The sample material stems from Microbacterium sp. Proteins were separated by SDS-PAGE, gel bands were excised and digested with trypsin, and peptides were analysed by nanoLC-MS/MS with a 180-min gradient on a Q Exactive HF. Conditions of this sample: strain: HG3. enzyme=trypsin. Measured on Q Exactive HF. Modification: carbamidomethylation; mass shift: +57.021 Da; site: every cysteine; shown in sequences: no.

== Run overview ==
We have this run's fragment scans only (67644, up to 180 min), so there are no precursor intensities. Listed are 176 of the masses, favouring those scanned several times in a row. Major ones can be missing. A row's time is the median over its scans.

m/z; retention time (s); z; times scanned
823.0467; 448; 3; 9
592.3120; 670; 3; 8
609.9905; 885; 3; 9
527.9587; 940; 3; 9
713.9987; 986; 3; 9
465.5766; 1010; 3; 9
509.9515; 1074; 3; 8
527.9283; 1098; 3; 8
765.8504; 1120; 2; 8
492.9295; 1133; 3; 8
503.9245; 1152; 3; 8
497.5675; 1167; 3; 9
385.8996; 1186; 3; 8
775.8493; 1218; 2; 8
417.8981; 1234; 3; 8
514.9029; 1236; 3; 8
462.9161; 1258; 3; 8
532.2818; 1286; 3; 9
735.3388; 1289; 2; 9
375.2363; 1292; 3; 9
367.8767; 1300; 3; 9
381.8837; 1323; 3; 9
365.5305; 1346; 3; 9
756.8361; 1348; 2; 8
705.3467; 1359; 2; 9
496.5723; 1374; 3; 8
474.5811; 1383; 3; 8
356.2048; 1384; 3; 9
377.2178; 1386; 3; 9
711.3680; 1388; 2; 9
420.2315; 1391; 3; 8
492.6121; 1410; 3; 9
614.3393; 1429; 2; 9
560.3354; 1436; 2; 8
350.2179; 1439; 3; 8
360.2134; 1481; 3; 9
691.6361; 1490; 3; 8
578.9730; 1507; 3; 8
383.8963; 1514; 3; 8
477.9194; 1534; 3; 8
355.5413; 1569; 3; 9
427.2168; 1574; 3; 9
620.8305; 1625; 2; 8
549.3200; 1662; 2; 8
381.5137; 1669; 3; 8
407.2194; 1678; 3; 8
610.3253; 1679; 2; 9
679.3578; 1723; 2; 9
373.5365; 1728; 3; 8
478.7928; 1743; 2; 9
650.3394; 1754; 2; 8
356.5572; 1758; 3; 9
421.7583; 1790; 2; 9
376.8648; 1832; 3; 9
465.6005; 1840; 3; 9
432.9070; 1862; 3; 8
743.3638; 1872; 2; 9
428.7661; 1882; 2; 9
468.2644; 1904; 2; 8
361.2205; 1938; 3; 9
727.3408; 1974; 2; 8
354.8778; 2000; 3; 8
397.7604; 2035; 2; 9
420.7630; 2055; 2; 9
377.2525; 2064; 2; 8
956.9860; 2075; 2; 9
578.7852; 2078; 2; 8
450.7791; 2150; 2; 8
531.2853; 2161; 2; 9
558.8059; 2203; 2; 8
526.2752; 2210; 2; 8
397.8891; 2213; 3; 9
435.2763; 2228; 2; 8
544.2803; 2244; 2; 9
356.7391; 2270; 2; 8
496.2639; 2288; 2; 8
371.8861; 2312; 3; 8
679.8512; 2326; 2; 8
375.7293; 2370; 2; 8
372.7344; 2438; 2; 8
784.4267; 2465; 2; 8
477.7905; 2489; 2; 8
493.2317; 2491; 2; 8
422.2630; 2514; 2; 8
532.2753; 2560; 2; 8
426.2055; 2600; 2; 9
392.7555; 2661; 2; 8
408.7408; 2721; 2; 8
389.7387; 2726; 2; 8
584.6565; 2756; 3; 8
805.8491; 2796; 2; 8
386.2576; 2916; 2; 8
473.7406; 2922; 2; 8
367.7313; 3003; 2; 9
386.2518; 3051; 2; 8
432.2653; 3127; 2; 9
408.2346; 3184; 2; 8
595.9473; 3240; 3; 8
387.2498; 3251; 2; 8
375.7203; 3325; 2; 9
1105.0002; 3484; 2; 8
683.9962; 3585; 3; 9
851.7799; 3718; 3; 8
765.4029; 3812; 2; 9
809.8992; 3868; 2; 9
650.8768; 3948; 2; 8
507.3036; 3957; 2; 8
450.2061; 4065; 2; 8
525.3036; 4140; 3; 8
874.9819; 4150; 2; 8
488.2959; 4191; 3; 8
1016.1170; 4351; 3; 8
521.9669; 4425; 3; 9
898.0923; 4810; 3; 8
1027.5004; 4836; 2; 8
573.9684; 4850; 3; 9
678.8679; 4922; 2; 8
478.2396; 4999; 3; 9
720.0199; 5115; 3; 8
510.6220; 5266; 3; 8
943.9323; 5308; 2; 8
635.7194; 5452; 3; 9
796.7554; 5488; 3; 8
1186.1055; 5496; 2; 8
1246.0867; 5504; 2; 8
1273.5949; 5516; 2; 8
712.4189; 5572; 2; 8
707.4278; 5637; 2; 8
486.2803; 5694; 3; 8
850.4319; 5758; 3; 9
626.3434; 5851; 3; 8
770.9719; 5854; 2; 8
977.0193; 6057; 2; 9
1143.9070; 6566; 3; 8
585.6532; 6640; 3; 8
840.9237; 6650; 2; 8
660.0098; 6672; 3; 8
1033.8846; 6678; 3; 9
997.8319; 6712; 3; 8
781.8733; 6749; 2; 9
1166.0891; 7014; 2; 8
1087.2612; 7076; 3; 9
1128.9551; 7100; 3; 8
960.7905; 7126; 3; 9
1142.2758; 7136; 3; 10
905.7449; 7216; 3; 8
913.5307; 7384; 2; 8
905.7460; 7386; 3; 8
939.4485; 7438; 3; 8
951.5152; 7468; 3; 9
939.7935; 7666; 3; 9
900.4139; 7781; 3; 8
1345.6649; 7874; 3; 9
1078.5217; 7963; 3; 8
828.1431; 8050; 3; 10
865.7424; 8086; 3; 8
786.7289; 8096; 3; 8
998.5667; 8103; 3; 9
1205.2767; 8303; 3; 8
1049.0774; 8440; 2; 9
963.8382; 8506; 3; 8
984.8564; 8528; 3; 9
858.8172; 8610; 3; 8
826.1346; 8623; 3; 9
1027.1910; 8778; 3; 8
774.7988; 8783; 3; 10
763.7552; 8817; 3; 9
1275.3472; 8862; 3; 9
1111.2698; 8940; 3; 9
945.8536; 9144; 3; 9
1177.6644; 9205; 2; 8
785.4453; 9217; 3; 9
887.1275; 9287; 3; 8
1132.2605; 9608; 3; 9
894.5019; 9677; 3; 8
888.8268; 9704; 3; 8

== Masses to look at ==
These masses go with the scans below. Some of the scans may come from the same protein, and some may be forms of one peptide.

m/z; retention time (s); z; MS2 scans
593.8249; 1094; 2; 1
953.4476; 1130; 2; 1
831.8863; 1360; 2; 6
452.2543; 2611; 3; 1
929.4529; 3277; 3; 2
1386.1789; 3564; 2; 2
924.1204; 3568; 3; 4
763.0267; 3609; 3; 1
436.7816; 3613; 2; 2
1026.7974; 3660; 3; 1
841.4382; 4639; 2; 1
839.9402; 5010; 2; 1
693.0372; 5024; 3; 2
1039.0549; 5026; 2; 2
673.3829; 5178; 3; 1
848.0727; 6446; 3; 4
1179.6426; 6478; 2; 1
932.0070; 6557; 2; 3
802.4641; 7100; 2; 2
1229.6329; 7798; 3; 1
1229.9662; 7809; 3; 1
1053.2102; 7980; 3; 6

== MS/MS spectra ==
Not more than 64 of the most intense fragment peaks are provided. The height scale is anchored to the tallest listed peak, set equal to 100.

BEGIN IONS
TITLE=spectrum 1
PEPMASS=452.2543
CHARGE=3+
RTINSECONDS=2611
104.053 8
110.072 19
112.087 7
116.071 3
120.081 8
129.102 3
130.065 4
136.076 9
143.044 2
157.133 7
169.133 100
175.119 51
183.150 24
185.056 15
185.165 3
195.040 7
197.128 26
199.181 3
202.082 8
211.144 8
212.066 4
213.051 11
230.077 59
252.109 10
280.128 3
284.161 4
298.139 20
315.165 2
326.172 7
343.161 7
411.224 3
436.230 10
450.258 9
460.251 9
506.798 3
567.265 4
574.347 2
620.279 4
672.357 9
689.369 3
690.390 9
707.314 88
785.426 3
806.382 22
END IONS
Leading candidate: DNILPIDATARR
Estimated probability: 99%
Interpreted peaks: 175.12: y(1); 574.35: y(5); 689.37: y(6); 450.26: y(8)++; 506.80: y(9)++; 230.08: b(2); 343.16: b(3); 785.43: y(7)-NH3; 212.07: b(2)-H2O; 213.05: b(2)-NH3; 202.08: a(2); 315.17: a(3); 326.17: internal PID; 112.09: Imm-R-NH3

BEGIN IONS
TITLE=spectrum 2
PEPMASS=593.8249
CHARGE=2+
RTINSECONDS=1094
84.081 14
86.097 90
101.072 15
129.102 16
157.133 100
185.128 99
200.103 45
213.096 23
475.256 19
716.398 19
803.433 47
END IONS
Leading candidate: ALAQSLQAQEK
Estimated probability: 90%
Interpreted peaks: 475.26: y(4); 716.40: y(6); 803.43: y(7); 185.13: b(2); 129.10: y(1)-H2O; 157.13: a(2); 200.10: internal AQ; 84.08: Imm-K-NH3; 86.10: Imm-L/I; 101.07: Imm-Q

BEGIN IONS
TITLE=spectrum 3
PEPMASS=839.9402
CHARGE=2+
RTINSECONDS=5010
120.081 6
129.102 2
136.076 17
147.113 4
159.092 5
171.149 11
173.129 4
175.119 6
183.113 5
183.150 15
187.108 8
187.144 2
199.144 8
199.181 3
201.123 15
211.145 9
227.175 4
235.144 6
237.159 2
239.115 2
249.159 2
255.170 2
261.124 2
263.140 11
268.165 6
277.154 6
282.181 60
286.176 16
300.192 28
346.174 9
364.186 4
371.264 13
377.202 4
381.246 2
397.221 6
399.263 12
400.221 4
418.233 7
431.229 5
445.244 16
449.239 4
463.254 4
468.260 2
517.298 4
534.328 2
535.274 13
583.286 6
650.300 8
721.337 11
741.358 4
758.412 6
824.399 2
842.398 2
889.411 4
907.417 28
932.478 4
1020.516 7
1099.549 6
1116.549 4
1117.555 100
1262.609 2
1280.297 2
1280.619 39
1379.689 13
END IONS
Leading candidate: LSVVYPIWADSATQ[+0.9840]K
Estimated probability: 98%
Interpreted peaks: 147.11: y(1); 377.20: y(3); 535.27: y(5); 650.30: y(6); 721.34: y(7); 907.42: y(8); 1117.56: y(10); 1280.62: y(11); 1379.69: y(12); 201.12: b(2); 300.19: b(3); 399.26: b(4); 129.10: y(1)-H2O; 889.41: y(8)-H2O; 1099.55: y(10)-H2O; 1262.61: y(11)-H2O; 183.11: b(2)-H2O; 282.18: b(3)-H2O; 381.25: b(4)-H2O; 173.13: a(2); 371.26: a(4); 171.15: internal VV-CO; 183.15: internal PI-CO; 187.11: internal SV; 199.14: internal VV; 211.15: internal PI; 235.14: internal VY-CO; 261.12: internal YP; 263.14: internal VY; 268.17: internal SVV-H2O; 286.18: internal SVV; 397.22: internal PIW; 449.24: internal SVVY; 468.26: internal PIWA; 583.29: internal PIWAD; 136.08: Imm-Y; 159.09: Imm-W

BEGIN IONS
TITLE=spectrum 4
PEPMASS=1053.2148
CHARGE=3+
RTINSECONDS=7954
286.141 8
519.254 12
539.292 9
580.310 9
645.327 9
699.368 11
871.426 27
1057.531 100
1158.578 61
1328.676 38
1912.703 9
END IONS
Leading candidate: EGLANLTPEPYVGLDLFGITPVENVGWEK
Estimated probability: 60%
Interpreted peaks: 519.25: y(4); 1057.53: y(9); 1158.58: y(10); 1328.68: y(12); 699.37: b(7); 580.31: b(6)-H2O; 286.14: internal GLD; 645.33: internal PYVGLD

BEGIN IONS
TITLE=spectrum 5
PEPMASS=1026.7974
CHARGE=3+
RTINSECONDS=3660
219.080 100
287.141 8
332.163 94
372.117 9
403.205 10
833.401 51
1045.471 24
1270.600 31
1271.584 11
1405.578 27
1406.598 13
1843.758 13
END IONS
Leading candidate: SMIAPGTAYDDDELGRDPQPDHMSGFVR isolated at M+1
Estimated probability: 60%
Interpreted peaks: 833.40: y(7); 1045.47: y(9); 1270.60: y(11); 219.08: b(2); 332.16: b(3); 403.21: b(4)

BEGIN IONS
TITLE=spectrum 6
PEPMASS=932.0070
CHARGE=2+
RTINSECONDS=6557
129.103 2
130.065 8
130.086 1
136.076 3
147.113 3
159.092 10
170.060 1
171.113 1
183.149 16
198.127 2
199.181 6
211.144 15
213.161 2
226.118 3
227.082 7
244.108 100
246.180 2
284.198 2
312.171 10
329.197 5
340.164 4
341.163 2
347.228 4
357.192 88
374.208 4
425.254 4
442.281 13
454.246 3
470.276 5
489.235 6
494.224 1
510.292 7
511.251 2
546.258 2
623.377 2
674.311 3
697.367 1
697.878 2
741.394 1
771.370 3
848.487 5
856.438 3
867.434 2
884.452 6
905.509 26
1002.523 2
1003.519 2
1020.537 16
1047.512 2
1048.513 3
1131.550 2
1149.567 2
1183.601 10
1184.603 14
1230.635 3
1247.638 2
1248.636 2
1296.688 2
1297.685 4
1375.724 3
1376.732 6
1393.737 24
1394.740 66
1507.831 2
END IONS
Leading candidate: WGLIPLYN[+0.9840]GPQIYTVK
Estimated probability: 99%
Interpreted peaks: 147.11: y(1); 246.18: y(2); 347.23: y(3); 510.29: y(4); 623.38: y(5); 848.49: y(7); 905.51: y(8); 1020.54: y(9); 1183.60: y(10); 1296.69: y(11); 1393.74: y(12); 697.37: y(12)++; 244.11: b(2); 357.19: b(3); 470.28: b(4); 129.10: y(1)-H2O; 130.09: y(1)-NH3; 1002.52: y(9)-H2O; 1003.52: y(9)-NH3; 1375.72: y(12)-H2O; 329.20: a(3); 442.28: a(4); 171.11: internal GL; 183.15: internal IP-CO; 211.14: internal IP; 226.12: internal PQ; 284.20: internal GLI; 374.21: internal PLY; 489.24: internal PLYN[+0.9840]; 546.26: internal PLYN[+0.9840]G; 136.08: Imm-Y; 159.09: Imm-W; 1184.60: y(10) 13C

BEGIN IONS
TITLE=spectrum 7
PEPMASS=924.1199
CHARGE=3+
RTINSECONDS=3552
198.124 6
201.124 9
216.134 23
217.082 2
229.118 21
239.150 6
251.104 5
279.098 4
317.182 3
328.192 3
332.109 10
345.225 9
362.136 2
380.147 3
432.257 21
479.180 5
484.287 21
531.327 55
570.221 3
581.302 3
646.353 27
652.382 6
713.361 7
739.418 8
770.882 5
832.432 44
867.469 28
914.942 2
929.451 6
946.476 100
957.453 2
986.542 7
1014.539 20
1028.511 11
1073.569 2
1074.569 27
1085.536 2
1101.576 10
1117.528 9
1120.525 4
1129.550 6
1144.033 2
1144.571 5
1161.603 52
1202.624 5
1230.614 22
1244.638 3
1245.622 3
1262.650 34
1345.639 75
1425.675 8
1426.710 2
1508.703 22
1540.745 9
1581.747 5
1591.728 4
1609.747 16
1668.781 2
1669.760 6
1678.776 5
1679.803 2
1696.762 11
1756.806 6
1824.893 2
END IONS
Leading candidate: VEVRPASQFSEDYTSKNWDVSGLR
Estimated probability: 99%
Interpreted peaks: 345.23: y(3); 432.26: y(4); 531.33: y(5); 646.35: y(6); 832.43: y(7); 946.48: y(8); 1074.57: y(9); 1161.60: y(10); 581.30: y(10)++; 1262.65: y(11); 713.36: y(12)++; 1540.75: y(13); 770.88: y(13)++; 1756.81: y(15); 1144.03: y(20)++; 229.12: b(2); 328.19: b(3); 484.29: b(4); 652.38: b(6); 739.42: b(7); 867.47: b(8); 1014.54: b(9); 1101.58: b(10); 1230.61: b(11); 1345.64: b(12); 1508.70: b(13); 1609.75: b(14); 1696.76: b(15); 1824.89: b(16); 1120.53: b(19)++; 929.45: y(8)-NH3; 1144.57: y(10)-NH3; 1244.64: y(11)-H2O; 1245.62: y(11)-NH3; 1591.73: b(14)-H2O; 1678.78: b(15)-H2O; 201.12: a(2); 986.54: a(9); 1073.57: a(10); 1202.62: a(11); 1668.78: a(15); 198.12: internal SK-H2O; 216.13: internal SK; 217.08: internal SE; 251.10: internal DY-CO; 279.10: internal DY; 317.18: internal TSK; 332.11: internal SED; 362.14: internal DYT-H2O; 380.15: internal DYT; 479.18: internal FSED

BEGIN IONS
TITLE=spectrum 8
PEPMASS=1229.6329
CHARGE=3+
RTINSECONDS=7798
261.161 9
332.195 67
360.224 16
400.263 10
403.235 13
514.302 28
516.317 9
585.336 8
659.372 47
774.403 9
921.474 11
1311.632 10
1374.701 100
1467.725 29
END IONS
Leading candidate: LAFLASLEPFLVQRDDNPEGVPQEVFDGIEAAAK isolated at M+1
Estimated probability: 55%
Interpreted peaks: 360.22: y(4); 659.37: y(7); 774.40: y(8); 921.47: y(9); 1374.70: y(13); 332.20: b(3); 516.32: b(5); 585.34: b(6)-H2O; 261.16: internal FL; 403.24: internal AFLA

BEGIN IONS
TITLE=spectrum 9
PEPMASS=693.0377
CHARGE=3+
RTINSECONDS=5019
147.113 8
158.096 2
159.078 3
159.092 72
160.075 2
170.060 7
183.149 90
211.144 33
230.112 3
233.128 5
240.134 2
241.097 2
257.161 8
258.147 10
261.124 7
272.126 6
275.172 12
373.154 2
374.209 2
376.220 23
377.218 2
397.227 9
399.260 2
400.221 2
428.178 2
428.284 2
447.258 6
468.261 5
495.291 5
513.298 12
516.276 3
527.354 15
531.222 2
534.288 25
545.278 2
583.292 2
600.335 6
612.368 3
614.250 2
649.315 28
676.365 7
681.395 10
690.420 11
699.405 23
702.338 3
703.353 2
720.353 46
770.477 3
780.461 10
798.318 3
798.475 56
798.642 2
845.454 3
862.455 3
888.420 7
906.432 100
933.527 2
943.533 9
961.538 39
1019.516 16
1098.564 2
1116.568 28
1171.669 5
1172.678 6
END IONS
Leading candidate: DGVKLSVVYPIWADSATQK
Estimated probability: 99%
Interpreted peaks: 147.11: y(1); 275.17: y(2); 376.22: y(3); 447.26: y(4); 534.29: y(5); 649.32: y(6); 720.35: y(7); 906.43: y(8); 1019.52: y(9); 1116.57: y(10); 272.13: b(3); 400.22: b(4); 513.30: b(5); 600.34: b(6); 699.41: b(7); 798.48: b(8); 961.54: b(9); 1171.67: b(11); 257.16: y(2)-H2O; 258.15: y(2)-NH3; 516.28: y(5)-H2O; 702.34: y(7)-H2O; 888.42: y(8)-H2O; 1098.56: y(10)-H2O; 495.29: b(5)-H2O; 681.40: b(7)-H2O; 780.46: b(8)-H2O; 943.53: b(9)-H2O; 770.48: a(8); 159.08: internal SA; 183.15: internal PI-CO; 211.14: internal PI; 230.11: internal TQ; 233.13: internal YP-CO; 261.12: internal YP; 373.15: internal WAD; 374.21: internal YPI; 397.23: internal PIW; 399.26: internal LSVV; 428.28: internal VKLS; 468.26: internal PIWA; 583.29: internal PIWAD; 159.09: Imm-W; 1172.68: b(11) 13C

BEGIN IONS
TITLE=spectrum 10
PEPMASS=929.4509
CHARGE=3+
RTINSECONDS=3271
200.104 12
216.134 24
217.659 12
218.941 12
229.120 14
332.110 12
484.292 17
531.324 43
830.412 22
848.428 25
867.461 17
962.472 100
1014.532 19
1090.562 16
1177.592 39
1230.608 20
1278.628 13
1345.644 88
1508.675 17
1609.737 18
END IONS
Against scan 7, the neutral mass is about 15.99 Da heavier. Shared peaks include that scan's b(4), b(8), b(9), b(11), b(12), b(13), b(14) and y(5). Shifted by that mass: scan 7's y(7) to 848.43, y(8) to 962.47, y(9) to 1090.56, y(10) to 1177.59, y(11) to 1278.63.
Leading candidate: VEVRPASQFSEDYTSKNW[+15.9949]DVSGLR
Estimated probability: 70%
Interpreted peaks: 531.32: y(5); 848.43: y(7); 962.47: y(8); 1090.56: y(9); 1177.59: y(10); 1278.63: y(11); 229.12: b(2); 484.29: b(4); 867.46: b(8); 1014.53: b(9); 1230.61: b(11); 1345.64: b(12); 1508.68: b(13); 1609.74: b(14); 830.41: y(7)-H2O; 216.13: internal SK; 332.11: internal SED

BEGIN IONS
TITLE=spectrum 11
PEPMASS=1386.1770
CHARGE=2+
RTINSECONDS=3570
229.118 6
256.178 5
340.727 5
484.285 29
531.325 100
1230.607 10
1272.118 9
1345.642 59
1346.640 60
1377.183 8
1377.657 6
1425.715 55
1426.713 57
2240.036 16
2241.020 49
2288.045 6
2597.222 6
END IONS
Leading candidate: VEVRPASQFSEDYTSKNWDVSGLR isolated at M+1
Estimated probability: 55%
Interpreted peaks: 531.33: y(5); 1425.72: y(12); 229.12: b(2); 484.29: b(4); 1230.61: b(11); 1345.64: b(12); 2240.04: b(19); 256.18: internal VR; 1346.64: b(12) 13C; 1426.71: y(12) 13C

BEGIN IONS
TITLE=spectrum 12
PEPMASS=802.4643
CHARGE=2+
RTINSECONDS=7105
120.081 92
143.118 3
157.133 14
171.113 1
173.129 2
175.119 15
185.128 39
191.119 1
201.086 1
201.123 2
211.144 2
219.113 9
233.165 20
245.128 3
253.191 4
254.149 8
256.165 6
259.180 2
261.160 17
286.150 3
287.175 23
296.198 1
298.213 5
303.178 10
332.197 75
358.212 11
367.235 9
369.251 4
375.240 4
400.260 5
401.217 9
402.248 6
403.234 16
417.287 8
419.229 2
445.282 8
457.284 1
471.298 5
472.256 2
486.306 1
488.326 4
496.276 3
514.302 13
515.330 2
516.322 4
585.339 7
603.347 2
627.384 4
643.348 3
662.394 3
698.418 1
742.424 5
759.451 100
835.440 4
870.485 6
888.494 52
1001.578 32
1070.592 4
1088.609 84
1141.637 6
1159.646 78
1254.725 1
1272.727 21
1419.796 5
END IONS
Leading candidate: LAFLASLEPFLVQR
Estimated probability: 99%
Interpreted peaks: 175.12: y(1); 303.18: y(2); 402.25: y(3); 515.33: y(4); 662.39: y(5); 759.45: y(6); 888.49: y(7); 1001.58: y(8); 1088.61: y(9); 1159.65: y(10); 1272.73: y(11); 1419.80: y(12); 185.13: b(2); 332.20: b(3); 445.28: b(4); 516.32: b(5); 603.35: b(6); 286.15: y(2)-NH3; 742.42: y(6)-NH3; 870.49: y(7)-H2O; 1070.59: y(9)-H2O; 1141.64: y(10)-H2O; 1254.73: y(11)-H2O; 585.34: b(6)-H2O; 698.42: b(7)-H2O; 157.13: a(2); 417.29: a(4); 488.33: a(5); 173.13: internal SL-CO; 191.12: internal AF-CO; 201.12: internal SL; 219.11: internal AF; 233.17: internal FL-CO; 245.13: internal PF; 261.16: internal FL; 358.21: internal PFL; 403.23: internal AFLA; 419.23: internal FLAS; 457.28: internal PFLV; 120.08: Imm-F

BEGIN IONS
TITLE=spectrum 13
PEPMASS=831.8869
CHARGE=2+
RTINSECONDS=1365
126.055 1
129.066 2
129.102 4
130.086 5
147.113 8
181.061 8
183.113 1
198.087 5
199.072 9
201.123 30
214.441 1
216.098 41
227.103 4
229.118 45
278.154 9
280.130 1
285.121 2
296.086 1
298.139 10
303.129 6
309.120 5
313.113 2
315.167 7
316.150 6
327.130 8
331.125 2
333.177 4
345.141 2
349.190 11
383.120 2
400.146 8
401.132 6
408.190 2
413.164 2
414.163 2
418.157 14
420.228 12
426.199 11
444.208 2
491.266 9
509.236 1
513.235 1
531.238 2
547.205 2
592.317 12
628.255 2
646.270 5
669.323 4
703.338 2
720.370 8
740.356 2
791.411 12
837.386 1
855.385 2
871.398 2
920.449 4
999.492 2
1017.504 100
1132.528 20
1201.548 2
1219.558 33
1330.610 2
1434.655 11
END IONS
Leading candidate: VESQSDPEAQTAAAMK
Estimated probability: 99%
Interpreted peaks: 147.11: y(1); 278.15: y(2); 349.19: y(3); 420.23: y(4); 491.27: y(5); 592.32: y(6); 720.37: y(7); 791.41: y(8); 920.45: y(9); 1017.50: y(10); 1132.53: y(11); 1219.56: y(12); 1434.66: y(14); 229.12: b(2); 316.15: b(3); 444.21: b(4); 531.24: b(5); 646.27: b(6); 129.10: y(1)-H2O; 130.09: y(1)-NH3; 703.34: y(7)-NH3; 999.49: y(10)-H2O; 1201.55: y(12)-H2O; 1330.61: y(13)-NH3; 298.14: b(3)-H2O; 426.20: b(4)-H2O; 513.24: b(5)-H2O; 628.26: b(6)-H2O; 201.12: a(2); 198.09: internal SQ-H2O; 216.10: internal SQ; 227.10: internal PE; 285.12: internal SQS-H2O; 303.13: internal SQS; 313.11: internal QSD-H2O; 315.17: internal TAAA; 327.13: internal ESQ-H2O; 331.13: internal QSD; 345.14: internal ESQ; 413.16: internal DPEA; 418.16: internal SQSD

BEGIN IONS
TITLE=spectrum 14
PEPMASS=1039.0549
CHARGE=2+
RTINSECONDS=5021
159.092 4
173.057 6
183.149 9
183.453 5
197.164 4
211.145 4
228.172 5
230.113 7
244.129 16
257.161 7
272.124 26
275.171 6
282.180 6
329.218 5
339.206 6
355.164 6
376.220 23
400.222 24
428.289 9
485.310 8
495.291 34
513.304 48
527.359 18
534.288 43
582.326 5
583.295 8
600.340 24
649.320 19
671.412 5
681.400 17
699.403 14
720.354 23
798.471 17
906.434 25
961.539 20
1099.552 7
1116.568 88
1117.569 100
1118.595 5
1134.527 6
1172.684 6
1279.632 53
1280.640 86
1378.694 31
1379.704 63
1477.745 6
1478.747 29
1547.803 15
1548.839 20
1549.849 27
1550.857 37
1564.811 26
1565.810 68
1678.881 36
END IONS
Same neutral mass as scan 9, at another charge and at about the same time. The peaks in common include that scan's b(9), y(2), y(3), y(5), y(6), y(7), y(8) and y(10).
Leading candidate: DGVKLSVVYPIWADSATQK
Estimated probability: 99%
Interpreted peaks: 275.17: y(2); 376.22: y(3); 534.29: y(5); 649.32: y(6); 720.35: y(7); 906.43: y(8); 1116.57: y(10); 1279.63: y(11); 1378.69: y(12); 1564.81: y(14); 173.06: b(2); 272.12: b(3); 400.22: b(4); 513.30: b(5); 600.34: b(6); 699.40: b(7); 798.47: b(8); 961.54: b(9); 257.16: y(2)-H2O; 1099.55: y(10)-NH3; 495.29: b(5)-H2O; 582.33: b(6)-H2O; 681.40: b(7)-H2O; 244.13: a(3); 485.31: a(5); 671.41: a(7); 183.15: internal PI-CO; 211.15: internal PI; 228.17: internal VK; 230.11: internal TQ; 329.22: internal KLS; 428.29: internal VKLS; 159.09: Imm-W; 1117.57: y(10) 13C

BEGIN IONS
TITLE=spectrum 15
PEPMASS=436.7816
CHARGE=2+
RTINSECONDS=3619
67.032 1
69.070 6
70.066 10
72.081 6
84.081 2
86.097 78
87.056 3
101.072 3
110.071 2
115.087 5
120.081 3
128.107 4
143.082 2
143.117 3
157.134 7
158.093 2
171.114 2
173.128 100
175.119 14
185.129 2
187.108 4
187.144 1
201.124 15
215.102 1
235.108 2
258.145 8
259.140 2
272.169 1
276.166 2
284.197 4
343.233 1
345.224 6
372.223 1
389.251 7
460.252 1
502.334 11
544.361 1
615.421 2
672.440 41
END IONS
Leading candidate: SIGLLLTR
Estimated probability: 99%
Interpreted peaks: 175.12: y(1); 276.17: y(2); 389.25: y(3); 502.33: y(4); 615.42: y(5); 672.44: y(6); 201.12: b(2); 258.15: b(3); 158.09: y(1)-NH3; 259.14: y(2)-NH3; 372.22: y(3)-NH3; 173.13: a(2); 143.12: internal IG-CO; 171.11: internal IG; 284.20: internal IGL; 86.10: Imm-L/I

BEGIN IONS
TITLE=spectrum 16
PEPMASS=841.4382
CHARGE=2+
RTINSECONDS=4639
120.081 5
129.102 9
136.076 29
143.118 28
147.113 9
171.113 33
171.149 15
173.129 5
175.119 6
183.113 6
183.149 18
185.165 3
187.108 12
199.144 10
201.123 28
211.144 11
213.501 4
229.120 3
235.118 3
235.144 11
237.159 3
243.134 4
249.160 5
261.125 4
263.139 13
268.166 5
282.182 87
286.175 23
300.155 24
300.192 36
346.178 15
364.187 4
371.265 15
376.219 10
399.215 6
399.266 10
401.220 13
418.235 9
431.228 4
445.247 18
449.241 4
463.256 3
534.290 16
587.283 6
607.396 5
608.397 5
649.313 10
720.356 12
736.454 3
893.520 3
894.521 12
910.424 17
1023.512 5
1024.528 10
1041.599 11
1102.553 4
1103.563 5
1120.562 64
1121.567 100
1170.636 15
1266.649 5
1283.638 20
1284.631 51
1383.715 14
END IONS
Compared with scan 3, this peptide measures about 3.00 Da heavier. The peaks in common include scan 3's b(2), b(3), b(4) and y(1). Moved by the same mass: scan 3's y(8) to 910.42, y(10) to 1120.56, y(11) to 1283.64.
Leading candidate: LSVVYPIW[+3.9949]ADSATQK
Estimated probability: 90%
Interpreted peaks: 147.11: y(1); 376.22: y(3); 534.29: y(5); 649.31: y(6); 720.36: y(7); 910.42: y(8); 1023.51: y(9); 1120.56: y(10); 1283.64: y(11); 201.12: b(2); 300.19: b(3); 399.27: b(4); 129.10: y(1)-H2O; 1102.55: y(10)-H2O; 183.11: b(2)-H2O; 282.18: b(3)-H2O; 173.13: a(2); 371.27: a(4); 268.17: internal SVV-H2O; 286.18: internal SVV; 401.22: internal PIW[+3.9949]; 449.24: internal SVVY; 587.28: internal PIW[+3.9949]AD; 136.08: Imm-Y; 1103.56: y(10)-H2O 13C

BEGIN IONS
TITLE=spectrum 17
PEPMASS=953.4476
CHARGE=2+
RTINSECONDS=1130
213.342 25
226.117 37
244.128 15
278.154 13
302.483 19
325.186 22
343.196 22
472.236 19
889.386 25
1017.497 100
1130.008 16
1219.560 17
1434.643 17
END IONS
Compared with scan 13, the neutral mass is about 243.12 Da heavier. The peaks in common include scan 13's y(2), y(10), y(12) and y(14). Shifted by that mass: that scan's b(2) to 472.24 (b(4) here), b(6) to 889.39 (b(8) here).
Leading candidate: DKVESQSDPEAQTAAAMK
Estimated probability: 90%
Interpreted peaks: 278.15: y(2); 1017.50: y(10); 1219.56: y(12); 1434.64: y(14); 244.13: b(2); 343.20: b(3); 472.24: b(4); 889.39: b(8); 226.12: b(2)-H2O; 325.19: b(3)-H2O

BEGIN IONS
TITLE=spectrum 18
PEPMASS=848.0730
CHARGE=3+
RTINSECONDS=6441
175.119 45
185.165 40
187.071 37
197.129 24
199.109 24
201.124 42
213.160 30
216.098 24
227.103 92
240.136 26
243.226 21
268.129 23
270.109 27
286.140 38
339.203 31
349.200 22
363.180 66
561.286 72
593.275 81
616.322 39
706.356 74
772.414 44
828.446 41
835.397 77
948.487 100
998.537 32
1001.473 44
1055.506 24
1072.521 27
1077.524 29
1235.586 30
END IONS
Leading candidate: no confident match
Seems to contain ions of: EGVVTVEESQTFGTELELTEGMR [z=3] - 175.12: y(1); 187.07: b(2); 286.14: b(3); 363.18: y(3); 593.28: y(5); 706.36: y(6); 835.40: y(7); 948.49: y(8); 1077.52: y(9); 1235.59: y(11)

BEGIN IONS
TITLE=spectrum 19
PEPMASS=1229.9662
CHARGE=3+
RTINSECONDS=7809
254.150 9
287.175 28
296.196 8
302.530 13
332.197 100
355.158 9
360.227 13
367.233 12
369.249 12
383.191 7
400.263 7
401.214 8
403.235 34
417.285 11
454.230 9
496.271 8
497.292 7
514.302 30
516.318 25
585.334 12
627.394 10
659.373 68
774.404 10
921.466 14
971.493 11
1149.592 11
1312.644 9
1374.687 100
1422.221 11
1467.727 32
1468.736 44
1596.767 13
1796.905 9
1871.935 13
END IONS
Leading candidate: LAFLASLEPFLVQRDDNPEGVPQEVFDGIEAAAK isolated at M+2
Estimated probability: 55%
Interpreted peaks: 360.23: y(4); 659.37: y(7); 774.40: y(8); 921.47: y(9); 1149.59: y(11); 1374.69: y(13); 332.20: b(3); 516.32: b(5); 585.33: b(6)-H2O; 254.15: internal GVP; 383.19: internal PEGV; 403.24: internal AFLA; 454.23: internal VPQE

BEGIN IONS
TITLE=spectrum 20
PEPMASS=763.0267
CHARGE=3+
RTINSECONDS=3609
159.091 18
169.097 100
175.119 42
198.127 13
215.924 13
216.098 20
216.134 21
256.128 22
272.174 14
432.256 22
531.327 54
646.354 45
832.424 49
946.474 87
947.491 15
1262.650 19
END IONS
Against scan 7, this peptide measures about 483.28 Da lighter. Recurring here: scan 7's y(4), y(5), y(6), y(7), y(8) and y(11). Shifted by that mass: scan 7's b(6) to 169.10 (b(2) here).
Leading candidate: PASQFSEDYTSKNWDVSGLR
Estimated probability: 90%
Interpreted peaks: 175.12: y(1); 432.26: y(4); 531.33: y(5); 646.35: y(6); 832.42: y(7); 946.47: y(8); 1262.65: y(11); 169.10: b(2); 256.13: b(3); 216.10: internal SQ; 216.13: internal SK; 159.09: Imm-W

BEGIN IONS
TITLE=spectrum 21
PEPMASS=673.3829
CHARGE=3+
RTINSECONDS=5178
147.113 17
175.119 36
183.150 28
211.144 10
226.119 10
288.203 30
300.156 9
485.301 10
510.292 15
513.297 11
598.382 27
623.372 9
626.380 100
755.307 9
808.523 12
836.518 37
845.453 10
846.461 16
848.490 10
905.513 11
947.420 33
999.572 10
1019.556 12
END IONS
Compared with scan 6, the neutral mass is about 155.13 Da heavier. Recurring here: scan 6's y(1), y(4), y(7) and y(8).
Leading candidate: RWGLIPLYNGPQIYTVK
Estimated probability: 90%
Interpreted peaks: 147.11: y(1); 510.29: y(4); 848.49: y(7); 905.51: y(8); 1019.56: y(9); 513.30: b(4); 626.38: b(5); 836.52: b(7); 999.57: b(8); 485.30: a(4); 598.38: a(5); 808.52: a(7); 183.15: internal IP-CO; 211.14: internal IP; 226.12: internal PQ

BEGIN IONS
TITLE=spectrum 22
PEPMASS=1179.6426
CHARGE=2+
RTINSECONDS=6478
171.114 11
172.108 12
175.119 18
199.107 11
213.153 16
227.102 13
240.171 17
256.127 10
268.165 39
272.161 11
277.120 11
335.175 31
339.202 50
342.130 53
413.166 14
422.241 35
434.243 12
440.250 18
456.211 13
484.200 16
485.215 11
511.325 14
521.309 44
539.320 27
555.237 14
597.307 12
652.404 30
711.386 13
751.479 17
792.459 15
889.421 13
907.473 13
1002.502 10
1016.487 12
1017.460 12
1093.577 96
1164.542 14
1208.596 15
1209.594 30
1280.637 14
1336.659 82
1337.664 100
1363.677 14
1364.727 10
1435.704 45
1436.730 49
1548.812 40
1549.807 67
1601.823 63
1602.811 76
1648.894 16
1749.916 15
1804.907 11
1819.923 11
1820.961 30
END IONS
Leading candidate: GITPGIATVLVGADPASQLYVGMK
Estimated probability: 99%
Interpreted peaks: 335.18: y(3); 434.24: y(4); 597.31: y(5); 1093.58: y(10); 1208.60: y(11); 1336.66: y(13); 1548.81: y(15); 171.11: b(2); 272.16: b(3); 539.32: b(6); 1648.89: b(18); 907.47: y(8)-H2O; 521.31: b(6)-H2O; 792.46: b(9)-H2O; 511.33: a(6); 256.13: internal TPG; 268.17: internal PGI; 339.20: internal PGIA; 440.25: internal PGIAT; 1337.66: y(13) 13C; 1549.81: y(15) 13C

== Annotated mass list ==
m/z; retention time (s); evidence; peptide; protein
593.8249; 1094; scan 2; ALAQSLQAQEK; ABC transporter family substrate-binding protein (A0AAD4A024)
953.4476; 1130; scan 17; DKVESQSDPEAQTAAAMK; ABC transporter family substrate-binding protein (A0AAD4A024)
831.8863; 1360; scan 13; VESQSDPEAQTAAAMK; ABC transporter family substrate-binding protein (A0AAD4A024)
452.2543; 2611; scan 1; DNILPIDATARR; Alpha/beta hydrolase (A0AAD3ZXG1)
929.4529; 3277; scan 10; VEVRPASQFSEDYTSKNW[+15.9949]DVSGLR (uncertain); ABC transporter family substrate-binding protein (A0AAD4A024), if the peptide is right
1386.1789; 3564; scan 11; VEVRPASQFSEDYTSKNWDVSGLR isolated at M+1 (uncertain); ABC transporter family substrate-binding protein (A0AAD4A024), if the peptide is right
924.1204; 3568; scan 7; VEVRPASQFSEDYTSKNWDVSGLR; ABC transporter family substrate-binding protein (A0AAD4A024)
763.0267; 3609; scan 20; PASQFSEDYTSKNWDVSGLR; ABC transporter family substrate-binding protein (A0AAD4A024)
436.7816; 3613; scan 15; SIGLLLTR; Bifunctional methylenetetrahydrofolate dehydrogenase/methenyltetrahydrofolate cyclohydrolase (A0ACD4B923)
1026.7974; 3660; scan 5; SMIAPGTAYDDDELGRDPQPDHMSGFVR isolated at M+1 (uncertain); -
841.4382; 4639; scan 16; LSVVYPIW[+3.9949]ADSATQK; ABC transporter family substrate-binding protein (A0AAD4A024)
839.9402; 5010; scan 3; LSVVYPIWADSATQ[+0.9840]K; ABC transporter family substrate-binding protein (A0AAD4A024)
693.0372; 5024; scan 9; DGVKLSVVYPIWADSATQK; ABC transporter family substrate-binding protein (A0AAD4A024)
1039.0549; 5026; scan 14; DGVKLSVVYPIWADSATQK; ABC transporter family substrate-binding protein (A0AAD4A024)
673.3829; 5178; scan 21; RWGLIPLYNGPQIYTVK; ABC transporter family substrate-binding protein (A0AAD4A024)
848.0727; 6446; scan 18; not assigned; -
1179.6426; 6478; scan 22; GITPGIATVLVGADPASQLYVGMK; Bifunctional methylenetetrahydrofolate dehydrogenase/methenyltetrahydrofolate cyclohydrolase (A0ACD4B923)
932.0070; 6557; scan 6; WGLIPLYN[+0.9840]GPQIYTVK; ABC transporter family substrate-binding protein (A0AAD4A024)
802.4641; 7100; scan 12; LAFLASLEPFLVQR; Alpha/beta hydrolase (A0AAD3ZXG1)
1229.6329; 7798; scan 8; LAFLASLEPFLVQRDDNPEGVPQEVFDGIEAAAK isolated at M+1 (uncertain); Alpha/beta hydrolase (A0AAD3ZXG1), if the peptide is right
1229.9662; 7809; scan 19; LAFLASLEPFLVQRDDNPEGVPQEVFDGIEAAAK isolated at M+2 (uncertain); Alpha/beta hydrolase (A0AAD3ZXG1), if the peptide is right
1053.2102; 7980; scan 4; EGLANLTPEPYVGLDLFGITPVENVGWEK (uncertain); ABC transporter family substrate-binding protein (A0AAD4A024), if the peptide is right

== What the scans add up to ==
- Scans 1 and 12: 2 peptides of Alpha/beta hydrolase (F6W70_11265, A0AAD3ZXG1, Microbacterium maritypicum). These scans cover residues 120-133 and 231-242 of its 280 residues. Scans 8 and 19 may belong here too.
- Scans 2, 3, 6, 7, 9, 13, 14, 16, 17, 20 and 21: 9 peptides of ABC transporter family substrate-binding protein (F6W70_09620, A0AAD4A024, Microbacterium maritypicum). These scans cover residues 401-430, 438-461, 499-516 and 524-540 of its 569 residues. Scans 4, 10 and 11 may belong here too.
- Scans 15 and 22: 2 peptides of Bifunctional methylenetetrahydrofolate dehydrogenase/methenyltetrahydrofolate cyclohydrolase (NMQ05_05630, A0ACD4B923, Microbacterium maritypicum). These scans cover residues 30-53 and 177-184 of its 292 residues.